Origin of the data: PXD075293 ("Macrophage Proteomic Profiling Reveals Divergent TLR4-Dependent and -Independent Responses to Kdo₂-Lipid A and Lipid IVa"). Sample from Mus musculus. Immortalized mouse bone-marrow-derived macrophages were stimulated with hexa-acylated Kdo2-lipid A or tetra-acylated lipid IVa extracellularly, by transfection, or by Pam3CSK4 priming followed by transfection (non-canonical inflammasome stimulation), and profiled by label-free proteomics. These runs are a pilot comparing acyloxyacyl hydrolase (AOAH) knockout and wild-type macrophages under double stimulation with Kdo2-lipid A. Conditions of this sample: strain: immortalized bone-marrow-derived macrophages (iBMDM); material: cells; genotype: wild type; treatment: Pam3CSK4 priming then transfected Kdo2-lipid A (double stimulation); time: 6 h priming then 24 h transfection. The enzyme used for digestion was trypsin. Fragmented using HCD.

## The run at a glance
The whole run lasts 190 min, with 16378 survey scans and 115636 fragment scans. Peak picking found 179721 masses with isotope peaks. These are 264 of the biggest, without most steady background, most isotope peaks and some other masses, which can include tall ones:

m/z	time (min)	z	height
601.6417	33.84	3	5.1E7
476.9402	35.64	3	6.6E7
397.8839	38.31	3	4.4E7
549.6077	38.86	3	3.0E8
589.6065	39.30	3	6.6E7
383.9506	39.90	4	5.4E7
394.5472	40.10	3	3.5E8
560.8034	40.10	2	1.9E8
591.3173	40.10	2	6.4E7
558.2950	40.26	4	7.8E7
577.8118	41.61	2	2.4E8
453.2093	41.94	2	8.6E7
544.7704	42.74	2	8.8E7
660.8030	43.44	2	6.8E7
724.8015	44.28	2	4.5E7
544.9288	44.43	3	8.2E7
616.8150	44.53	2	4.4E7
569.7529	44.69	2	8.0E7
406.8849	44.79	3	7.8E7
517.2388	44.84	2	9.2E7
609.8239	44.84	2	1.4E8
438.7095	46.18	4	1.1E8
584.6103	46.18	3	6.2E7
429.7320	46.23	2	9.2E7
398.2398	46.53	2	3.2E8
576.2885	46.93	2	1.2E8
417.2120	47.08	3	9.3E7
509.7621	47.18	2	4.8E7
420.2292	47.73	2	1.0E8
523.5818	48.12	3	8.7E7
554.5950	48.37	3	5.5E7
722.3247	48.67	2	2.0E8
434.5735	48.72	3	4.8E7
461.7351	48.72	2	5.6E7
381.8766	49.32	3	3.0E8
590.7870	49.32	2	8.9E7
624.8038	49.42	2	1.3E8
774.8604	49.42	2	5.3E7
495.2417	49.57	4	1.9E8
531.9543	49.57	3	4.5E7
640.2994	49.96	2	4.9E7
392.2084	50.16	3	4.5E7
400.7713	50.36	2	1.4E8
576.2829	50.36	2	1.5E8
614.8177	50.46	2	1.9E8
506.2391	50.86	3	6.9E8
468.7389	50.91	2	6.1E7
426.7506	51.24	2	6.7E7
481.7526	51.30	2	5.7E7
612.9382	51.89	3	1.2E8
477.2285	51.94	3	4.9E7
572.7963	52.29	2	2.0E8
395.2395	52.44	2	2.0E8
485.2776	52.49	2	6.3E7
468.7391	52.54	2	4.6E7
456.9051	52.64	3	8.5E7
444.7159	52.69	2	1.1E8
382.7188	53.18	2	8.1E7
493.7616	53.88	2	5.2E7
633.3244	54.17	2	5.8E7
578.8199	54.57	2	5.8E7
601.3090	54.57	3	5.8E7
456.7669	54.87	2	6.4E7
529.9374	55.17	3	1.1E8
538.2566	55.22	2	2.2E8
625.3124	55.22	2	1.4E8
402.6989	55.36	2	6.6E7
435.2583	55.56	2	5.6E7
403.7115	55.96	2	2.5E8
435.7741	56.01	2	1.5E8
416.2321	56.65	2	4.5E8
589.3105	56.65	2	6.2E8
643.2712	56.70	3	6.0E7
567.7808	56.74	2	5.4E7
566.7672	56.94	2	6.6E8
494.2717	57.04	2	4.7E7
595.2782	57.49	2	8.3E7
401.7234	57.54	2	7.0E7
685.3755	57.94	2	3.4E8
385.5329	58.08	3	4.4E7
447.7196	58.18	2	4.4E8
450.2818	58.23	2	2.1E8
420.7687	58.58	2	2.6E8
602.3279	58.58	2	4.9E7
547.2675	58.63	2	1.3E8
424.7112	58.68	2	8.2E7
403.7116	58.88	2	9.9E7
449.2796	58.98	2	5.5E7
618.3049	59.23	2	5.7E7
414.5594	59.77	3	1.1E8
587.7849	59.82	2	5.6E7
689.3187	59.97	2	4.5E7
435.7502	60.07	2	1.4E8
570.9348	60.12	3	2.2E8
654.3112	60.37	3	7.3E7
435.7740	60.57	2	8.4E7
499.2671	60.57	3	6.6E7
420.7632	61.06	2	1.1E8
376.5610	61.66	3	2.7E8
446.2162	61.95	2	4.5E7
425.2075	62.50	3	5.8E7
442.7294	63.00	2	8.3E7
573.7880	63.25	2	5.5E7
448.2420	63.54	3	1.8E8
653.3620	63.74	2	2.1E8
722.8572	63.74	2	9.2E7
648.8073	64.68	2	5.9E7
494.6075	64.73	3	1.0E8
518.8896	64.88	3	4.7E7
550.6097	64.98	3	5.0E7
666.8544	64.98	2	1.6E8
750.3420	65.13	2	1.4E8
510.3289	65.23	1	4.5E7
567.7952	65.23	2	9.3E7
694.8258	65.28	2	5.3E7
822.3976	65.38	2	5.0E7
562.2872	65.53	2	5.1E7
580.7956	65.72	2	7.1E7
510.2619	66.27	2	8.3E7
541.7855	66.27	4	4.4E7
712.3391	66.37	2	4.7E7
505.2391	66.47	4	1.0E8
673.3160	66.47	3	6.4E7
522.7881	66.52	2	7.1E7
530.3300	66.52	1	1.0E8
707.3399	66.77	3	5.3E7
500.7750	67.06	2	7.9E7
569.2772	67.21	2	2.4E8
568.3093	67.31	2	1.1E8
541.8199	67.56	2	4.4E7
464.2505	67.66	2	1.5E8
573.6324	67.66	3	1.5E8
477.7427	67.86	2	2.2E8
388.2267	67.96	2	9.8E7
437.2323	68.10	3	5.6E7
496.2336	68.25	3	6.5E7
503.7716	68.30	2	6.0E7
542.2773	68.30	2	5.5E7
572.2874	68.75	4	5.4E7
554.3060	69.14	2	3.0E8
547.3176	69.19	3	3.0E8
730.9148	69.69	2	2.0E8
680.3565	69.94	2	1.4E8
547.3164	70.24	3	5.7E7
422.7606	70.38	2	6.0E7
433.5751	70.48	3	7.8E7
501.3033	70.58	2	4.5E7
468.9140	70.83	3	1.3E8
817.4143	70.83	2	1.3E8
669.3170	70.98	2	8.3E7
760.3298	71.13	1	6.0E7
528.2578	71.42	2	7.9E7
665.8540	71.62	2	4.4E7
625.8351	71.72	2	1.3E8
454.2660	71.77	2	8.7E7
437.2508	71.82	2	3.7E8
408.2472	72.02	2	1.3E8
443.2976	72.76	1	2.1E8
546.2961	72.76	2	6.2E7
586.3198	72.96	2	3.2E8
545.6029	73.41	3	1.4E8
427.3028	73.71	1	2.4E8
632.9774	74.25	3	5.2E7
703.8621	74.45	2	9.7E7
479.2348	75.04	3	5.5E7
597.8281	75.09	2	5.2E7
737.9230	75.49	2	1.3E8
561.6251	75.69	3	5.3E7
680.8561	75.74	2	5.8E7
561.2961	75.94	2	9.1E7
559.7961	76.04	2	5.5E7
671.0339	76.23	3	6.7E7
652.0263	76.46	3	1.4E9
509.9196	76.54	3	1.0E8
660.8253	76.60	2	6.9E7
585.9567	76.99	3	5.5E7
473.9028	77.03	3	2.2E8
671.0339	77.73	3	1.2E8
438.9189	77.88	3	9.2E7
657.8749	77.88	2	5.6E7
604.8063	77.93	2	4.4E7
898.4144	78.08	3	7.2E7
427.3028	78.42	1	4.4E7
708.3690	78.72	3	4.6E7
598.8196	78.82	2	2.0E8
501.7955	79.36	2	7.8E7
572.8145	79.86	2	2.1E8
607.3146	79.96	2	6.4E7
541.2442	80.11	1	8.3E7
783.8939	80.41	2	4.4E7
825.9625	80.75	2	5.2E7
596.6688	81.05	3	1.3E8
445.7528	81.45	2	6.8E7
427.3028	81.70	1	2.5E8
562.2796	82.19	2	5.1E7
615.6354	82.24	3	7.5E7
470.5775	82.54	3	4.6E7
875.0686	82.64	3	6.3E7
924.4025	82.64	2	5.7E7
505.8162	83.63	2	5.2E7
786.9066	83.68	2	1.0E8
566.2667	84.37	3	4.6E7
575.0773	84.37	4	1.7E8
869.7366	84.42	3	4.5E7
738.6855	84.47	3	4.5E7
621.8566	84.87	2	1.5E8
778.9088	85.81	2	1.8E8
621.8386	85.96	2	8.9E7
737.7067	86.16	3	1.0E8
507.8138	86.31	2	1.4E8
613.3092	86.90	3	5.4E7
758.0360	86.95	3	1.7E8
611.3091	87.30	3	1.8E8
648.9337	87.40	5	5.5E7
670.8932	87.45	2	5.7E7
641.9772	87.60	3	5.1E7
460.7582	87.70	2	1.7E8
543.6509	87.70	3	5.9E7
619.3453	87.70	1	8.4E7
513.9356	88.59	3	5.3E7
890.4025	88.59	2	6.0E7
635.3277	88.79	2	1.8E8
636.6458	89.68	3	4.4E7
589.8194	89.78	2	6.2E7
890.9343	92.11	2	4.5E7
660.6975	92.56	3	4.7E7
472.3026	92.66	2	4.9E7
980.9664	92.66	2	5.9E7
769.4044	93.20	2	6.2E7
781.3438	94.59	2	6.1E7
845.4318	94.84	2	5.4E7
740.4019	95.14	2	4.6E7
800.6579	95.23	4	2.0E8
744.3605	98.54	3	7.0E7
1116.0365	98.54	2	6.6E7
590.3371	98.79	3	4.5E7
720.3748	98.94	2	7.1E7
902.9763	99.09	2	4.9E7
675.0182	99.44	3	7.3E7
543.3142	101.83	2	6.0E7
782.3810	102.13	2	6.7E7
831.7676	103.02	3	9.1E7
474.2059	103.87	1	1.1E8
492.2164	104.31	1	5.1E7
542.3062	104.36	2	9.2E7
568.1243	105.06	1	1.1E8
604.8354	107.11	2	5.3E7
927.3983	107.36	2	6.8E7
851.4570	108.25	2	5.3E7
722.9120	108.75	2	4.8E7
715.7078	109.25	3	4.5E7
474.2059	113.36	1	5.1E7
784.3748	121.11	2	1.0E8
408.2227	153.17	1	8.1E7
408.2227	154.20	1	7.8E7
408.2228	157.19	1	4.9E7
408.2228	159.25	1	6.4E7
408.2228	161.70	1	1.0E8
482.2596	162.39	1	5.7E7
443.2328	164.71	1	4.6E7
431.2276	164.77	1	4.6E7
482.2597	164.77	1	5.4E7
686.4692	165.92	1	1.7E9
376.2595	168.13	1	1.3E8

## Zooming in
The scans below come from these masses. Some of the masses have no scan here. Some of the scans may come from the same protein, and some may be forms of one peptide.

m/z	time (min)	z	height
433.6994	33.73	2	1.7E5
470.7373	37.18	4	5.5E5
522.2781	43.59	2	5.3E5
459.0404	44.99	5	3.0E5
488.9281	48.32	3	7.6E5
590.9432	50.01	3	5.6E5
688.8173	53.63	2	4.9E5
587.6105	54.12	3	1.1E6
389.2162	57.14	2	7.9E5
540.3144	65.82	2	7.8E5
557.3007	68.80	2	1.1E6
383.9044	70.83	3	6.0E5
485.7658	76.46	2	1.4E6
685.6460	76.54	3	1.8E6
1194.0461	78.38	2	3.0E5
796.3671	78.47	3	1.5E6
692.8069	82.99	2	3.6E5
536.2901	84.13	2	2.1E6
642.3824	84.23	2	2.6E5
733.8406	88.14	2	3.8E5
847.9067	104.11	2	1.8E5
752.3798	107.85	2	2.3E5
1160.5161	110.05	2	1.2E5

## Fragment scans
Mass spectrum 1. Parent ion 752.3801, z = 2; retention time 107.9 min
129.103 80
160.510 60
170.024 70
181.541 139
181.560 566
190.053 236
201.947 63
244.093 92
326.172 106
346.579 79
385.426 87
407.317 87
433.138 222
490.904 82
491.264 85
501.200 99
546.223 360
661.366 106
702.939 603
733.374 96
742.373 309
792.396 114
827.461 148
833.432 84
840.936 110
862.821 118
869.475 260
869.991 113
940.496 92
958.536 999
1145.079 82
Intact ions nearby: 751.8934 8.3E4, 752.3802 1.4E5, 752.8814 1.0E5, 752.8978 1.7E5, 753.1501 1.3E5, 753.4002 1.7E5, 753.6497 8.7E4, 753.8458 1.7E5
Peaks accounted for:
129.103: y1-H2O
190.053: b1
433.138: b3
491.264: y4
546.223: b4
661.366: y6
958.536: y9
Top hit: [Acetyl]-M[Oxidation]ENIPTVGLGTWK (0.90)
Protein: 1,5-anhydro-D-fructose reductase (Akr1e2, Q9DCT1)

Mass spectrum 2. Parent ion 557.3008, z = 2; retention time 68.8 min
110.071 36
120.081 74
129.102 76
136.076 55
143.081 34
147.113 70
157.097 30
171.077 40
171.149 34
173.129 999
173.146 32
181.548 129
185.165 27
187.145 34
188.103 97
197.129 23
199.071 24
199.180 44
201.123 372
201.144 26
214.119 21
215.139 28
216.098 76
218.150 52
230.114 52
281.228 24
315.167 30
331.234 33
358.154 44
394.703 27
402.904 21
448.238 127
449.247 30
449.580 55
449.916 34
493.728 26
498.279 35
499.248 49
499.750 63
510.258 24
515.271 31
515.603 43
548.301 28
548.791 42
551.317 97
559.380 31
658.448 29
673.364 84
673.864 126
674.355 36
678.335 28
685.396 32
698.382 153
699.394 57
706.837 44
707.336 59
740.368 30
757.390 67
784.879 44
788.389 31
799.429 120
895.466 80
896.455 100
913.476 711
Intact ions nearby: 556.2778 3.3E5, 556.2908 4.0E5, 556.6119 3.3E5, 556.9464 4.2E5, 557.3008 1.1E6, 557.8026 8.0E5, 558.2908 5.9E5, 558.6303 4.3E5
Peaks accounted for:
120.081: imm F
129.102: y1-H2O
136.076: imm Y
147.113: y1
173.129: a2
188.103: internal NT-CO
201.123: b2
214.119: internal VN
216.098: internal NT
218.150: y2
315.167: b3
331.234: y3
448.238: y8-H2O^2
548.301: precursor-H2O^2
548.791: precursor-NH3^2
551.317: y5
698.382: y6
799.429: y7
895.466: y8-H2O
896.455: b8
913.476: y8
Top hit: TVNTFGYIAK (0.99)
Protein: Splicing factor 3B subunit 1 (Sf3b1, Q99NB9)

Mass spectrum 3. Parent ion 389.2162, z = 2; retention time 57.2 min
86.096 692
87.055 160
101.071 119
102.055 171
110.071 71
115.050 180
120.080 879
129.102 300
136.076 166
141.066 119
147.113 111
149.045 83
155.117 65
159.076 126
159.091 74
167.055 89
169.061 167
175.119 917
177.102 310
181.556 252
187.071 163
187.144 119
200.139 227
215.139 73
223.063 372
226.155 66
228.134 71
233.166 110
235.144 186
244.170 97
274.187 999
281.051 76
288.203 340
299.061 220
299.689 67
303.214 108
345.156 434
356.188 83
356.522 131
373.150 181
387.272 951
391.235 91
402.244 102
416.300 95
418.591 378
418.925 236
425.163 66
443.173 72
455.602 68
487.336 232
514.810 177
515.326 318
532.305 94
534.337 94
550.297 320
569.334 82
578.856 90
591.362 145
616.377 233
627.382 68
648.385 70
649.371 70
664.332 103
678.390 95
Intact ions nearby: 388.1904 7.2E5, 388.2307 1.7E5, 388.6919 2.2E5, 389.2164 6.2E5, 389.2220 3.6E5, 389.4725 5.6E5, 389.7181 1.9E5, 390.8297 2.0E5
Peaks accounted for:
86.096: imm L/I
87.055: internal GG-CO
102.055: a1
115.050: internal GG
120.080: imm F
159.076: a2
169.061: b2-H2O
175.119: y1
187.071: b2
274.187: y2
373.150: b4-H2O
387.272: y3
534.337: y4
591.362: y5
648.385: y6
Top hit: EGGFIVR (0.95)
Protein: Tyrosine-protein kinase BTK (Btk, P35991)

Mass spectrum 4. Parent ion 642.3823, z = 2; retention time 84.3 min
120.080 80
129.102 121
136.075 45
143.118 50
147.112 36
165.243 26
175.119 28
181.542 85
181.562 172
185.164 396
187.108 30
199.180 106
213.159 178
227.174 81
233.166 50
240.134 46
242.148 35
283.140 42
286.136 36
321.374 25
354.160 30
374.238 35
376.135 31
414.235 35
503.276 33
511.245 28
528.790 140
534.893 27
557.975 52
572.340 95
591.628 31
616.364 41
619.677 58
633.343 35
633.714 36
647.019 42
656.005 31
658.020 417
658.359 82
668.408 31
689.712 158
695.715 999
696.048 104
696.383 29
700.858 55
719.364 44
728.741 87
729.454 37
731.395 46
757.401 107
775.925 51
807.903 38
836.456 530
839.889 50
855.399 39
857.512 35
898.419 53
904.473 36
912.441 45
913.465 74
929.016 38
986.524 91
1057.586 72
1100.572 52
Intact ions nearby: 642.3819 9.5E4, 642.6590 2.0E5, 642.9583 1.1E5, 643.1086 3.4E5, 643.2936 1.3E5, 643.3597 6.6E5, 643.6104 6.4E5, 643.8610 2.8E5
Peaks accounted for:
129.102: y1-H2O
147.112: y1
199.180: a2
227.174: b2
374.238: y3
503.276: y4
616.364: y5
729.454: y6
857.512: y7
1057.586: y9
Top hit: LLEAQILEVQK (0.90)
Protein: GRIP and coiled-coil domain-containing protein 2 (Gcc2, Q8CHG3)

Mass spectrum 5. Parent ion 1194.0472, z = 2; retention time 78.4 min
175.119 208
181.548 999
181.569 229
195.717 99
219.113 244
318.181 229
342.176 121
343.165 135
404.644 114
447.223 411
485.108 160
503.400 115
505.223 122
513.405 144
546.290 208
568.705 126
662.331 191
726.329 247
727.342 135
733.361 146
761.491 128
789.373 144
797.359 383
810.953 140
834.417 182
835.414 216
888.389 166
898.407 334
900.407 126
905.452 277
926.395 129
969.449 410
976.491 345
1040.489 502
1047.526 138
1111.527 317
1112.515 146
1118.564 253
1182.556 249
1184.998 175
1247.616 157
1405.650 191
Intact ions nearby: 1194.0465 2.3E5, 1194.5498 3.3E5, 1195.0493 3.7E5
Peaks accounted for:
175.119: y1
219.113: b2
318.181: b3
447.223: b4
546.290: b5
662.331: y6-CH4SO
726.329: y6
733.361: y7-CH4SO
789.373: b7
797.359: y7
834.417: y8-CH4SO
898.407: y8
900.407: b8-H2O
905.452: y9-CH4SO
969.449: y9
976.491: y10-CH4SO
1040.489: y10
1047.526: y11-CH4SO
1111.527: y11
1118.564: y12-CH4SO
1182.556: y12
Top hit: AFVEVNEEGTEAAAATAGM[Oxidation]M[Oxidation]TVR (0.99)
Protein: Serpin B6 (Serpinb6, Q60854)

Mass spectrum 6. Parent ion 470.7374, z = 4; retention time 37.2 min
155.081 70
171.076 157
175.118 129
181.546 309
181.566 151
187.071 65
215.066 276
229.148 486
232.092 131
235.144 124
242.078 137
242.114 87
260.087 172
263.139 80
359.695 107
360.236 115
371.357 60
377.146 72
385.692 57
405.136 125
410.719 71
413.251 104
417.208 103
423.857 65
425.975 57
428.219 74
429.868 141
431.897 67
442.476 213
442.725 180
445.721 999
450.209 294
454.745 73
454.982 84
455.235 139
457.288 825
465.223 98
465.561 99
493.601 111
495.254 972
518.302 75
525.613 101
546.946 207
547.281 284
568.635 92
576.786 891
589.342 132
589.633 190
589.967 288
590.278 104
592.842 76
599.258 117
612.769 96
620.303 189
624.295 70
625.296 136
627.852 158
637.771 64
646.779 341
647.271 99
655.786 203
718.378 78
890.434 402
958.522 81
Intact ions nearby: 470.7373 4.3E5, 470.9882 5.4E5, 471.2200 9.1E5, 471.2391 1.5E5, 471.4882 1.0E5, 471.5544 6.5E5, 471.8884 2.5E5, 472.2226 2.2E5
Peaks accounted for:
171.076: b2
175.118: y1
229.148: y4^2
242.114: b3
360.236: y3
413.251: y8^2
428.219: y16^4
431.897: y12^3
442.476: y17^4
442.725: y17^4 isotope
457.288: y4
493.601: y14^3
546.946: y15^3
547.281: y15^3 isotope
589.633: y17^3
589.967: y17^3 isotope
646.779: b13-H2O^2
647.271: b13-NH3^2
655.786: b13^2
Top hit: [Acetyl]-AGAC[Carbamidomethyl]GKPHM[Oxidation]SPASLPGKR (0.99)
Protein: Ribosome biogenesis protein BOP1 (Bop1, P97452)

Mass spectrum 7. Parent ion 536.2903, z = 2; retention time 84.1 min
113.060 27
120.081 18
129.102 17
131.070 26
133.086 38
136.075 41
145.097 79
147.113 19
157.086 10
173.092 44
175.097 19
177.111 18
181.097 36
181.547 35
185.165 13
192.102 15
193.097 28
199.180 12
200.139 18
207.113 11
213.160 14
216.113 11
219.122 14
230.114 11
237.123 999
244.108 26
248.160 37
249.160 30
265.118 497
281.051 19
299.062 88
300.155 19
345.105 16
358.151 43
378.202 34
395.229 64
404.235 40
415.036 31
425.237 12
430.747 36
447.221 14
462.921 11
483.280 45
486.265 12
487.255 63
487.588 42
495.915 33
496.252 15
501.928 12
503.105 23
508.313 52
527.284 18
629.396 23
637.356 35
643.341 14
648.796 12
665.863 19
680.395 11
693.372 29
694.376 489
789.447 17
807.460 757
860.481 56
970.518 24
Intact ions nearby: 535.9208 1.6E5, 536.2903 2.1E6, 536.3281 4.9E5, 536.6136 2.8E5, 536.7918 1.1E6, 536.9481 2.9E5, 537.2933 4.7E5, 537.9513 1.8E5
Peaks accounted for:
120.081: imm F
129.102: y1-H2O
136.075: imm Y
147.113: y1
237.123: a2
248.160: y2
265.118: b2
300.155: internal IGE
378.202: b3
395.229: y3
404.235: y7^2
447.221: internal GEIF
508.313: y4
527.284: precursor-H2O^2
637.356: y5
694.376: y6
789.447: y7-H2O
807.460: y7
970.518: y8
Top hit: TYIGEIFTK (0.99)
Protein: Serpin B6 (Serpinb6, Q60854)

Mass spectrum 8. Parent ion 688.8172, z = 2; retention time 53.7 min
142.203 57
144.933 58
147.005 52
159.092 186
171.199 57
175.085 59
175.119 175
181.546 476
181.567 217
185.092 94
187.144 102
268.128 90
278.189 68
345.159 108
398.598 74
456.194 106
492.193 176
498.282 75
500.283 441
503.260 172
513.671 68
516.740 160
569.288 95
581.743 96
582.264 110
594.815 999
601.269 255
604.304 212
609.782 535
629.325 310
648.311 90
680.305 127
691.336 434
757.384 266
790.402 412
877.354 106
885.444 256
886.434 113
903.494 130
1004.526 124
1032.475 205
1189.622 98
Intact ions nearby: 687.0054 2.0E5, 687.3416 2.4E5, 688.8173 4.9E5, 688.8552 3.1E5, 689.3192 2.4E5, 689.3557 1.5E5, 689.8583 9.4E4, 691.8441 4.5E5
Peaks accounted for:
159.092: imm W
175.119: y1
345.159: b3
492.193: b4
500.283: y4
516.740: y8^2
601.269: y9-NH3^2
609.782: y9^2
629.325: y5
680.305: precursor-NH3^2
757.384: y6
877.354: b7
885.444: y7
1032.475: y8
Top hit: SAWM[Oxidation]QQEPVER (0.99)
Protein: Ribosome biogenesis protein BOP1 (Bop1, P97452)

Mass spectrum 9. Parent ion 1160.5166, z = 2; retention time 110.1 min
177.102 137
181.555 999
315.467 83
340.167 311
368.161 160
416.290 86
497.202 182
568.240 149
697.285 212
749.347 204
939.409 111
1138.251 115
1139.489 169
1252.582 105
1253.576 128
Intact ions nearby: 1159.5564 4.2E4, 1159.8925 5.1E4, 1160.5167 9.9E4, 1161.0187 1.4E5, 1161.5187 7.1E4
Peaks accounted for:
177.102: a1
340.167: a2
368.161: b2
497.202: b3
568.240: b4
697.285: b5
749.347: y7
939.409: b7
1139.489: y10
1252.582: y11
1253.576: y11 isotope
Top hit: [Carbamidomethyl]-FYEAELEELDFQGATEESR (0.40)
Protein: Serpin B6 (Serpinb6, Q60854), if the peptide is right

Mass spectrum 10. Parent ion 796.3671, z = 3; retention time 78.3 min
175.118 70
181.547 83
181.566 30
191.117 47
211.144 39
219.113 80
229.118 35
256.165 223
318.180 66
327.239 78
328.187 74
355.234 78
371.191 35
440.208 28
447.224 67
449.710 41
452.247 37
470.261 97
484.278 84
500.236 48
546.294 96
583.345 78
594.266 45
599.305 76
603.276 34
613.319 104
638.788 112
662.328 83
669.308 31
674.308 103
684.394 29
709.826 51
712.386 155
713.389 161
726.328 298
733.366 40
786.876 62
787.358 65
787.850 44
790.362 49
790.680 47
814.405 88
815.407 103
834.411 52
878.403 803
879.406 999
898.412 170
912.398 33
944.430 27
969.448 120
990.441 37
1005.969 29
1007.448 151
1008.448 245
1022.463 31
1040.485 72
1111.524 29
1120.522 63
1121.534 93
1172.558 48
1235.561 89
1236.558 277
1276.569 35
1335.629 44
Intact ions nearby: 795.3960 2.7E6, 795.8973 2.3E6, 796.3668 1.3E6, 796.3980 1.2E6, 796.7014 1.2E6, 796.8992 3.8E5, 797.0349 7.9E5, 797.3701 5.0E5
Same neutral mass as scan 5, in a different charge state and at about the same time. Recurring here: that scan's b4, b5, y1, y6, y8, y9, y10 and y11.
Peaks accounted for:
175.118: y1
191.117: a2
219.113: b2
318.180: b3
328.187: internal VEV
447.224: b4
449.710: y8^2
546.294: b5
662.328: y6-CH4SO
669.308: y5
726.328: y6
733.366: y7-CH4SO
790.362: precursor-H2O^3
834.411: y8-CH4SO
898.412: y8
912.398: y18-H2O^2
969.448: y9
1040.485: y10
1111.524: y11
1276.569: b12
Top hit: AFVEVNEEGTEAAAATAGM[Oxidation]M[Oxidation]TVR (0.99)
Protein: Serpin B6 (Serpinb6, Q60854)
Another precursor seems to contribute: AALVDLEPGTM[Oxidation]DSVR (2+, m/z 795.40): b3 256.165, b4 355.234, b5 470.261, b6 583.345, b7 712.386, y8 878.403, y9 1007.448, y11 1235.561

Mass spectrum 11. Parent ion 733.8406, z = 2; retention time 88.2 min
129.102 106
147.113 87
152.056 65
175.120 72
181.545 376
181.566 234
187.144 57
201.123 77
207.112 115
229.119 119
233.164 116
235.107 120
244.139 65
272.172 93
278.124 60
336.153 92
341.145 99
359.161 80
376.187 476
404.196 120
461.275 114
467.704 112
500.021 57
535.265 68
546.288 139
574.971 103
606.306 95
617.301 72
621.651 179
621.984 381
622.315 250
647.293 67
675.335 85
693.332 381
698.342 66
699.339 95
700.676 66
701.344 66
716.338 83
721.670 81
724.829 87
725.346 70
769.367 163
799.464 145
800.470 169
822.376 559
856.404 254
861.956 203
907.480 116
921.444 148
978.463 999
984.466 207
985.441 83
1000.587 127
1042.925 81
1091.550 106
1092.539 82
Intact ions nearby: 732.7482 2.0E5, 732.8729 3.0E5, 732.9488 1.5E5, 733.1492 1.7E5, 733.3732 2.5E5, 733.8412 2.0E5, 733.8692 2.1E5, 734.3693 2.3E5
Peaks accounted for:
175.120: y1
207.112: a2
235.107: b2
244.139: y2-H2O
336.153: b3
376.187: y6-H2O^2
535.265: y4
606.306: y5
724.829: precursor-H2O^2
769.367: y6
856.404: y7
984.466: y8
Top hit: SFTFQSYAC[Carbamidomethyl]LSR (0.99)
Protein: Deoxycytidine kinase (Dck, P43346)

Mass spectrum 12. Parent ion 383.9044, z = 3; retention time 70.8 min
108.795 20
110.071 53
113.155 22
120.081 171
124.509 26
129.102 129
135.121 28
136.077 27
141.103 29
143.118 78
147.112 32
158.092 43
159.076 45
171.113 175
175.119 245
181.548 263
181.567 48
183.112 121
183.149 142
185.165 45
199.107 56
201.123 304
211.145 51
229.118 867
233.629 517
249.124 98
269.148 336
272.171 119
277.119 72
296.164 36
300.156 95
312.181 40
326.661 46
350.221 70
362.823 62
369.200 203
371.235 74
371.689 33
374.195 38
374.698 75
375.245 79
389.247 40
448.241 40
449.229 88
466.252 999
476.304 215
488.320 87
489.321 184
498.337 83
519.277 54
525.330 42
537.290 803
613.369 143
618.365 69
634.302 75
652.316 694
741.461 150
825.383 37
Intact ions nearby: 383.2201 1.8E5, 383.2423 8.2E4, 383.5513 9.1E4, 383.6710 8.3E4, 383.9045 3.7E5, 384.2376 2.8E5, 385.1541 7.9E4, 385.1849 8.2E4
Peaks accounted for:
158.092: y1-NH3
171.113: a2
175.119: y1
199.107: b2
272.171: y2
296.164: b3
350.221: y9^3
371.235: y6^2
476.304: y8^2
498.337: y4
613.369: y5
741.461: y6
Top hit: TPPIKDLLPR (0.99)
Protein: Splicing factor 3B subunit 1 (Sf3b1, Q99NB9)

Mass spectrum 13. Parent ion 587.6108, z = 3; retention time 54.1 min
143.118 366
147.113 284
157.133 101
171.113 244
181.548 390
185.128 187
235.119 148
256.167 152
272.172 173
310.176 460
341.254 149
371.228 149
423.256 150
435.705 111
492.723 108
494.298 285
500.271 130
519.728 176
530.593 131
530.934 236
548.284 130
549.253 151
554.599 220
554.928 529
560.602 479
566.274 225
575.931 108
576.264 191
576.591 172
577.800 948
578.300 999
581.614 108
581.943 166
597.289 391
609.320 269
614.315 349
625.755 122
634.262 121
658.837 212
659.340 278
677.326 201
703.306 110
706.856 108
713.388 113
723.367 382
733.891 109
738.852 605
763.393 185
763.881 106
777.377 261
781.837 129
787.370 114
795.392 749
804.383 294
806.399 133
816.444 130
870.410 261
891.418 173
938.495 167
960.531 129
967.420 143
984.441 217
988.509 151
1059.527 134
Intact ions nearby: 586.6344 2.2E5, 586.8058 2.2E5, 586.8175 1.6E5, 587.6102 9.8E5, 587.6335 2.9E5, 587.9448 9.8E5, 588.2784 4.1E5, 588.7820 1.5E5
Peaks accounted for:
147.113: y1
310.176: y2
371.228: b3
423.256: y3
435.705: y7^2
492.723: y8^2
494.298: y4
500.271: b4
519.728: b8^2
566.274: precursor-CH4SO^3
597.289: b5-NH3
609.320: y5
614.315: b5
625.755: b10-NH3^2
634.262: b10^2
723.367: y6
777.377: b6
806.399: y7-CH4SO
870.410: y7
891.418: b7
967.420: y8-NH3
984.441: y8
Top hit: KLEENYNM[Oxidation]NDALYK (0.99)
Protein: Serpin B6 (Serpinb6, Q60854)

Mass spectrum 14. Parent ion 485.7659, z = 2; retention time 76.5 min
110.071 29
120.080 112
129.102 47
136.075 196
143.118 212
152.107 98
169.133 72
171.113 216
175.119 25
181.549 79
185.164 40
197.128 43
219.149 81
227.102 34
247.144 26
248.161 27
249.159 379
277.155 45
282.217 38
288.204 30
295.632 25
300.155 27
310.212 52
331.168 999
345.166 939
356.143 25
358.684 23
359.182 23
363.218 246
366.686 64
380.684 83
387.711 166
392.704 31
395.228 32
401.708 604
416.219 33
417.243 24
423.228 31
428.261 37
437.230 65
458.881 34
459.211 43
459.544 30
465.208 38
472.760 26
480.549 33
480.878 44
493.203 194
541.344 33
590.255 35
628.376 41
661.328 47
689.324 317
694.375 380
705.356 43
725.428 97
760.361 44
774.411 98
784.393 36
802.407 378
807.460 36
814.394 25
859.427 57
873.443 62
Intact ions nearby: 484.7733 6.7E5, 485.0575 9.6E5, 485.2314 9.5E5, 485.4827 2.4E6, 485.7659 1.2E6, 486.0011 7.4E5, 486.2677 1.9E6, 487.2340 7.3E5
Peaks accounted for:
120.080: imm F
129.102: y1-H2O
136.075: imm Y
248.161: y2
249.159: a2
277.155: b2
395.228: y3
694.375: y6
705.356: b6-H2O
807.460: y7
Top hit: YIGEIFTK (0.40)
Protein: Serpin B6 (Serpinb6, Q60854), if the peptide is right

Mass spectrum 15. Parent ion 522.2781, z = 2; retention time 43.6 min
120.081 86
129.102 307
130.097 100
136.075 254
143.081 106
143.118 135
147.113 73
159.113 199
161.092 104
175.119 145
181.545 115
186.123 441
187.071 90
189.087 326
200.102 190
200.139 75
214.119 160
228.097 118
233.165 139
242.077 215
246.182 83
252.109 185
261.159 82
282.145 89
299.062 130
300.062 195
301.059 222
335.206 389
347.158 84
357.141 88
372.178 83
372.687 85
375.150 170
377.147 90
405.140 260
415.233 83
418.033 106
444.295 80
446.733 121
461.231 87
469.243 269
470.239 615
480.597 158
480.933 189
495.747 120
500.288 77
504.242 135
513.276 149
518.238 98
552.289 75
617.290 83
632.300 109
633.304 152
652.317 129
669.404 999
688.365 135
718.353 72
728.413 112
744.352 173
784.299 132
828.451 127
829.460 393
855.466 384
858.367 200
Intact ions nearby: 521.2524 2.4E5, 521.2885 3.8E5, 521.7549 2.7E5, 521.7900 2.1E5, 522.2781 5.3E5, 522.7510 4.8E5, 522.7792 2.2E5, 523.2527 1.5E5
Peaks accounted for:
161.092: a2
175.119: y1
189.087: b2
228.097: b3-H2O
335.206: y6^2
347.158: a4
357.141: b4-H2O
375.150: b4
444.295: y4
513.276: precursor-H2O^2
669.404: y6
855.466: y8
Top hit: STGEPQGVIR (0.90)
Protein: Tyrosine-protein kinase BTK (Btk, P35991)

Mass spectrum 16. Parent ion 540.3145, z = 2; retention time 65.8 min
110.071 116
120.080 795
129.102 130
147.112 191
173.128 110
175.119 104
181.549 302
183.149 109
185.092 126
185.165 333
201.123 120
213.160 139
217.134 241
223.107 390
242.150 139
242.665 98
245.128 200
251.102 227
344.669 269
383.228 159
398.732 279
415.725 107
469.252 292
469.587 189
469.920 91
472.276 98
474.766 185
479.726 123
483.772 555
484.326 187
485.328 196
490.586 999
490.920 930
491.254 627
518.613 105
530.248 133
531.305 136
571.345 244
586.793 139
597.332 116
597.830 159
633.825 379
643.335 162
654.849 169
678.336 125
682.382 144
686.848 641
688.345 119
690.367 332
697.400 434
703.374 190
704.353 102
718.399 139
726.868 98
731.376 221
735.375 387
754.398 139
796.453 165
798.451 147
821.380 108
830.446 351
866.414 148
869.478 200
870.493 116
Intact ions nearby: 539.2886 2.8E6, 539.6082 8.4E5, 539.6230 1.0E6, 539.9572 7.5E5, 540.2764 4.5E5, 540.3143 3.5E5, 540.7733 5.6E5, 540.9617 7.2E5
Peaks accounted for:
175.119: y1
183.149: a2
245.128: y2-NH3
383.228: b4
474.766: y9-H2O^2
483.772: y9^2
531.305: precursor-H2O^2
697.400: y6
798.451: y7
869.478: y8
Top hit: LPATPQLPSR (0.80)
Protein: WAS/WASL-interacting protein family member 1 (Wipf1, Q8K1I7), if the peptide is right

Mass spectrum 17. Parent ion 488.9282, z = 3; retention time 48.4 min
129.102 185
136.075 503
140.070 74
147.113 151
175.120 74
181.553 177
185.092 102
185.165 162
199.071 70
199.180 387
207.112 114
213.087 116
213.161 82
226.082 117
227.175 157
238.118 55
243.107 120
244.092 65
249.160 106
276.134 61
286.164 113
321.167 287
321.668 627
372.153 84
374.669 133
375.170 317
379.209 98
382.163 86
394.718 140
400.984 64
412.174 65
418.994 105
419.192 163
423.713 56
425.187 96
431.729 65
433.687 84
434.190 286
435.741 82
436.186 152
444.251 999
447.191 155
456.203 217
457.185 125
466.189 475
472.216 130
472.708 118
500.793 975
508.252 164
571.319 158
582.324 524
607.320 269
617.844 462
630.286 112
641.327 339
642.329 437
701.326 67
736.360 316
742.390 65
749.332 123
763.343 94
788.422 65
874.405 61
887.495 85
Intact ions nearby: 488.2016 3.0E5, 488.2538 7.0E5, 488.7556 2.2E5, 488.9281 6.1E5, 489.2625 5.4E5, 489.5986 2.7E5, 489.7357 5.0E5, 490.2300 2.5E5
Peaks accounted for:
129.102: y1-H2O
136.075: imm Y
147.113: y1
213.087: b2-H2O
394.718: y7^2
435.741: y8-NH3^2
444.251: y8^2
447.191: b4-H2O
500.793: y9^2
582.324: y10^2
617.844: y11^2
788.422: y7
887.495: y8
Top hit: ETAYIVERPSTAK (0.99)
Protein: Bcl-2-associated transcription factor 1 (Bclaf1, Q8K019)

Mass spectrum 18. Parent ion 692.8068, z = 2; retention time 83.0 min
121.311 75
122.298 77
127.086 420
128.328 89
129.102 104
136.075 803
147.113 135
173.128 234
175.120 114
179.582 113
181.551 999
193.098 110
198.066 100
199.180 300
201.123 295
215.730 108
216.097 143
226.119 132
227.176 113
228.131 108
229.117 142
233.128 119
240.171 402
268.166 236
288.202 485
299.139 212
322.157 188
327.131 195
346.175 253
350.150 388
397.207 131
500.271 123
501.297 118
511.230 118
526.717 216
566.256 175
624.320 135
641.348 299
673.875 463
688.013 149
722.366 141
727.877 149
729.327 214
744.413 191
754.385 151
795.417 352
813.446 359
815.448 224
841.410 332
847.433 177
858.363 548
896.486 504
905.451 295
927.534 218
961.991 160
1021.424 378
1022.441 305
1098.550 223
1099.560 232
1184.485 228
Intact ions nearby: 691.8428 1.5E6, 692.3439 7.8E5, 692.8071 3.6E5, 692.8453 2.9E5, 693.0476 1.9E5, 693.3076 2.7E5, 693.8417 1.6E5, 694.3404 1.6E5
Peaks accounted for:
136.075: imm Y
173.128: a2
175.120: y1
201.123: b2
346.175: b3-H2O
566.256: y4
729.327: y5
858.363: y6
1021.424: y7
1184.485: y8
Top hit: LSYYEYDFER (0.99)
Protein: Tyrosine-protein kinase BTK (Btk, P35991)

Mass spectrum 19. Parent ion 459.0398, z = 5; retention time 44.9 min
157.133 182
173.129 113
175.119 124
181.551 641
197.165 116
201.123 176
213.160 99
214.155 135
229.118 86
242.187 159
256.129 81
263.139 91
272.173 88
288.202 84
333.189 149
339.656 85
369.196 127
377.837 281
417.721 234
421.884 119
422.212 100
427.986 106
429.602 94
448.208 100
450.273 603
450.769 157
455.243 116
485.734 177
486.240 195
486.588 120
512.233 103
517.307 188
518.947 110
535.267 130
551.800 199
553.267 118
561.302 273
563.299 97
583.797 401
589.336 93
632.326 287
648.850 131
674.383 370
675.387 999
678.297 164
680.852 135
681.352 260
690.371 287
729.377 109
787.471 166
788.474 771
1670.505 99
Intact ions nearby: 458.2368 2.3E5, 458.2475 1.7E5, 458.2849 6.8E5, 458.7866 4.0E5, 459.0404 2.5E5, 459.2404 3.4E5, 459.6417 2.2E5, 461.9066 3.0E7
Peaks accounted for:
157.133: a2
175.119: y1
263.139: b5-H2O^2
369.196: b7^2
417.721: b8^2
421.884: y11^3
485.734: y8^2
486.240: y8^2 isotope
486.588: y13^3
518.947: y14^3
535.267: y9^2
551.800: y10-CH4SO^2
563.299: b11^2
583.797: y10^2
632.326: y11^2
648.850: y12-CH4SO^2
680.852: y12^2
681.352: b14-NH3^2
729.377: y13^2
Top hit: ALDDKPPPPPPPVGNRPSM[Oxidation]HR (0.90)
Protein: WAS/WASL-interacting protein family member 1 (Wipf1, Q8K1I7)
Another precursor seems to contribute: KLILDSAR (2+, m/z 458.28): b2 242.187, y3 333.189, y5 561.302, y6 674.383, y7 787.471

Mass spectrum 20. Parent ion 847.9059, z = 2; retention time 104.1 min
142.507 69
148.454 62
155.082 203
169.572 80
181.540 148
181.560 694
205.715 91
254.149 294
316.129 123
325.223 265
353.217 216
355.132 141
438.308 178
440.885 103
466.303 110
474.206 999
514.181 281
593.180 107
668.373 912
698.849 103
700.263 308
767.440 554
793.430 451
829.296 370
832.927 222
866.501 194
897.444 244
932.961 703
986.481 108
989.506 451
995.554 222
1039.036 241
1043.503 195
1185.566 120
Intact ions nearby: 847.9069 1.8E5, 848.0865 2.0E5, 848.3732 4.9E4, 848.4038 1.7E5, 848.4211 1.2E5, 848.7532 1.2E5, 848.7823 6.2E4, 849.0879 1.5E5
Peaks accounted for:
155.082: a2
514.181: b5
668.373: y6
700.263: b6
767.440: y7
829.296: b7
866.501: y8
995.554: y9
Top hit: [Gln->pyro-Glu]-QASEDWEVVPEPVAR (0.90)
Protein: Deoxycytidine kinase (Dck, P43346)

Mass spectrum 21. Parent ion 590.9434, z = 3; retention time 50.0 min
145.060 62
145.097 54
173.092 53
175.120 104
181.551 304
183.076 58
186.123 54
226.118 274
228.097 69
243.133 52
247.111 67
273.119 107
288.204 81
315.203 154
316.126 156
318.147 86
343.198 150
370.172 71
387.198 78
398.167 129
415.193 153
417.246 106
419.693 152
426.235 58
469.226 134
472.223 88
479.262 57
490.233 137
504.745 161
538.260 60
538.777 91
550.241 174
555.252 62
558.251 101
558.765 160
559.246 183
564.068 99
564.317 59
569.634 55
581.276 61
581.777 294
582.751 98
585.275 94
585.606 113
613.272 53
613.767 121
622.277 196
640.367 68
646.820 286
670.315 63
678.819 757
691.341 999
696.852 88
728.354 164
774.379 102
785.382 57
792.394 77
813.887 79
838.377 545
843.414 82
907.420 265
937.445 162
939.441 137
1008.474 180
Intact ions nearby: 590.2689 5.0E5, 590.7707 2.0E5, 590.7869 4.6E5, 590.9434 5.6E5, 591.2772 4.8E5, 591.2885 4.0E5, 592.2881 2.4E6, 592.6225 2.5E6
Peaks accounted for:
145.060: b2
175.120: y1
316.126: b4
387.198: a5
398.167: b5-NH3
415.193: b5
558.251: y8^2
585.275: precursor-NH3^3
585.606: precursor-NH3^3 isotope
613.272: y9-H2O^2
613.767: y9-NH3^2
622.277: y9^2
646.820: y10-CH4SO^2
678.819: y10^2
728.354: y11^2
785.382: y12^2
813.887: y13^2
Top hit: SGGNVLQM[Oxidation]M[Oxidation]YEKPER (0.99)
Protein: Deoxycytidine kinase (Dck, P43346)
Another precursor seems to contribute: ATAVM[Oxidation]PDGQFK (2+, m/z 590.79): b2 173.092, b4 343.198, y4 479.262, b5 490.233, y6 691.341, y7 838.377, y8 937.445

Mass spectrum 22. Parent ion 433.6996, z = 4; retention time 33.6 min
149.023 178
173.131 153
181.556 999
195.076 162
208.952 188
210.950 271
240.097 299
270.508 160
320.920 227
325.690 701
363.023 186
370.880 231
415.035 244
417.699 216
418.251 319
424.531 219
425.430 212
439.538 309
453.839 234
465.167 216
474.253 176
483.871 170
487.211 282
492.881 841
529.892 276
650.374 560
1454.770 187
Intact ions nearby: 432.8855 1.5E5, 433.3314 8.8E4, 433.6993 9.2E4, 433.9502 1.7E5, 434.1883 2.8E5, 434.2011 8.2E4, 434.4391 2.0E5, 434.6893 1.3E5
Peaks accounted for: no ion series assigned
Top hit: unidentified

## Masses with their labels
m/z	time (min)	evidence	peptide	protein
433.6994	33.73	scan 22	unassigned	-
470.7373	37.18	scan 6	[Acetyl]-AGAC[Carbamidomethyl]GKPHM[Oxidation]SPASLPGKR	Bop1
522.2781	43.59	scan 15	STGEPQGVIR	Btk
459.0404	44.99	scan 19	ALDDKPPPPPPPVGNRPSM[Oxidation]HR	Wipf1
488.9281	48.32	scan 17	ETAYIVERPSTAK	Bclaf1
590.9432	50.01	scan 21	SGGNVLQM[Oxidation]M[Oxidation]YEKPER	Dck
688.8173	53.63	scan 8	SAWM[Oxidation]QQEPVER	Bop1
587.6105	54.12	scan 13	KLEENYNM[Oxidation]NDALYK	Serpinb6
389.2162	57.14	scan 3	EGGFIVR	Btk
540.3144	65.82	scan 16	LPATPQLPSR (uncertain)	Wipf1, if the peptide is right
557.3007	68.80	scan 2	TVNTFGYIAK	Sf3b1
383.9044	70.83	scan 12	TPPIKDLLPR	Sf3b1
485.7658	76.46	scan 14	YIGEIFTK (only a guess)	Serpinb6, if the peptide is right
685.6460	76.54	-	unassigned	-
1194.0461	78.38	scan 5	AFVEVNEEGTEAAAATAGM[Oxidation]M[Oxidation]TVR	Serpinb6
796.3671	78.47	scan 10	AFVEVNEEGTEAAAATAGM[Oxidation]M[Oxidation]TVR	Serpinb6
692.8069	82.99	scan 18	LSYYEYDFER	Btk
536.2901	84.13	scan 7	TYIGEIFTK	Serpinb6
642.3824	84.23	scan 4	LLEAQILEVQK	Gcc2
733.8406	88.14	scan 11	SFTFQSYAC[Carbamidomethyl]LSR	Dck
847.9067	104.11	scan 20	[Gln->pyro-Glu]-QASEDWEVVPEPVAR	Dck
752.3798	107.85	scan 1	[Acetyl]-M[Oxidation]ENIPTVGLGTWK	Akr1e2
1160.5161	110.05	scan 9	[Carbamidomethyl]-FYEAELEELDFQGATEESR (only a guess)	Serpinb6, if the peptide is right

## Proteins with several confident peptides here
- Scans 2 and 12: 2 peptides of Splicing factor 3B subunit 1 (Sf3b1, Q99NB9). These scans cover residues 1010-1019 and 1077-1086 of its 1304 residues.
- Scans 3, 15 and 18: 3 peptides of Tyrosine-protein kinase BTK (Btk, P35991). These scans cover residues 37-46, 301-307 and 323-332 of its 659 residues.
- Scans 5, 7, 10 and 13: 3 peptides of Serpin B6 (Serpinb6, Q60854). These scans cover residues 211-219, 277-290 and 321-343 of its 378 residues. Scans 9 and 14 may belong here too.
- Scans 6 and 8: 2 peptides of Ribosome biogenesis protein BOP1 (Bop1, P97452). These scans cover residues 2-19 and 314-324 of its 732 residues.
- Scans 11, 20 and 21: 3 peptides of Deoxycytidine kinase (Dck, P43346). These scans cover residues 43-57, 77-91 and 93-104 of its 260 residues.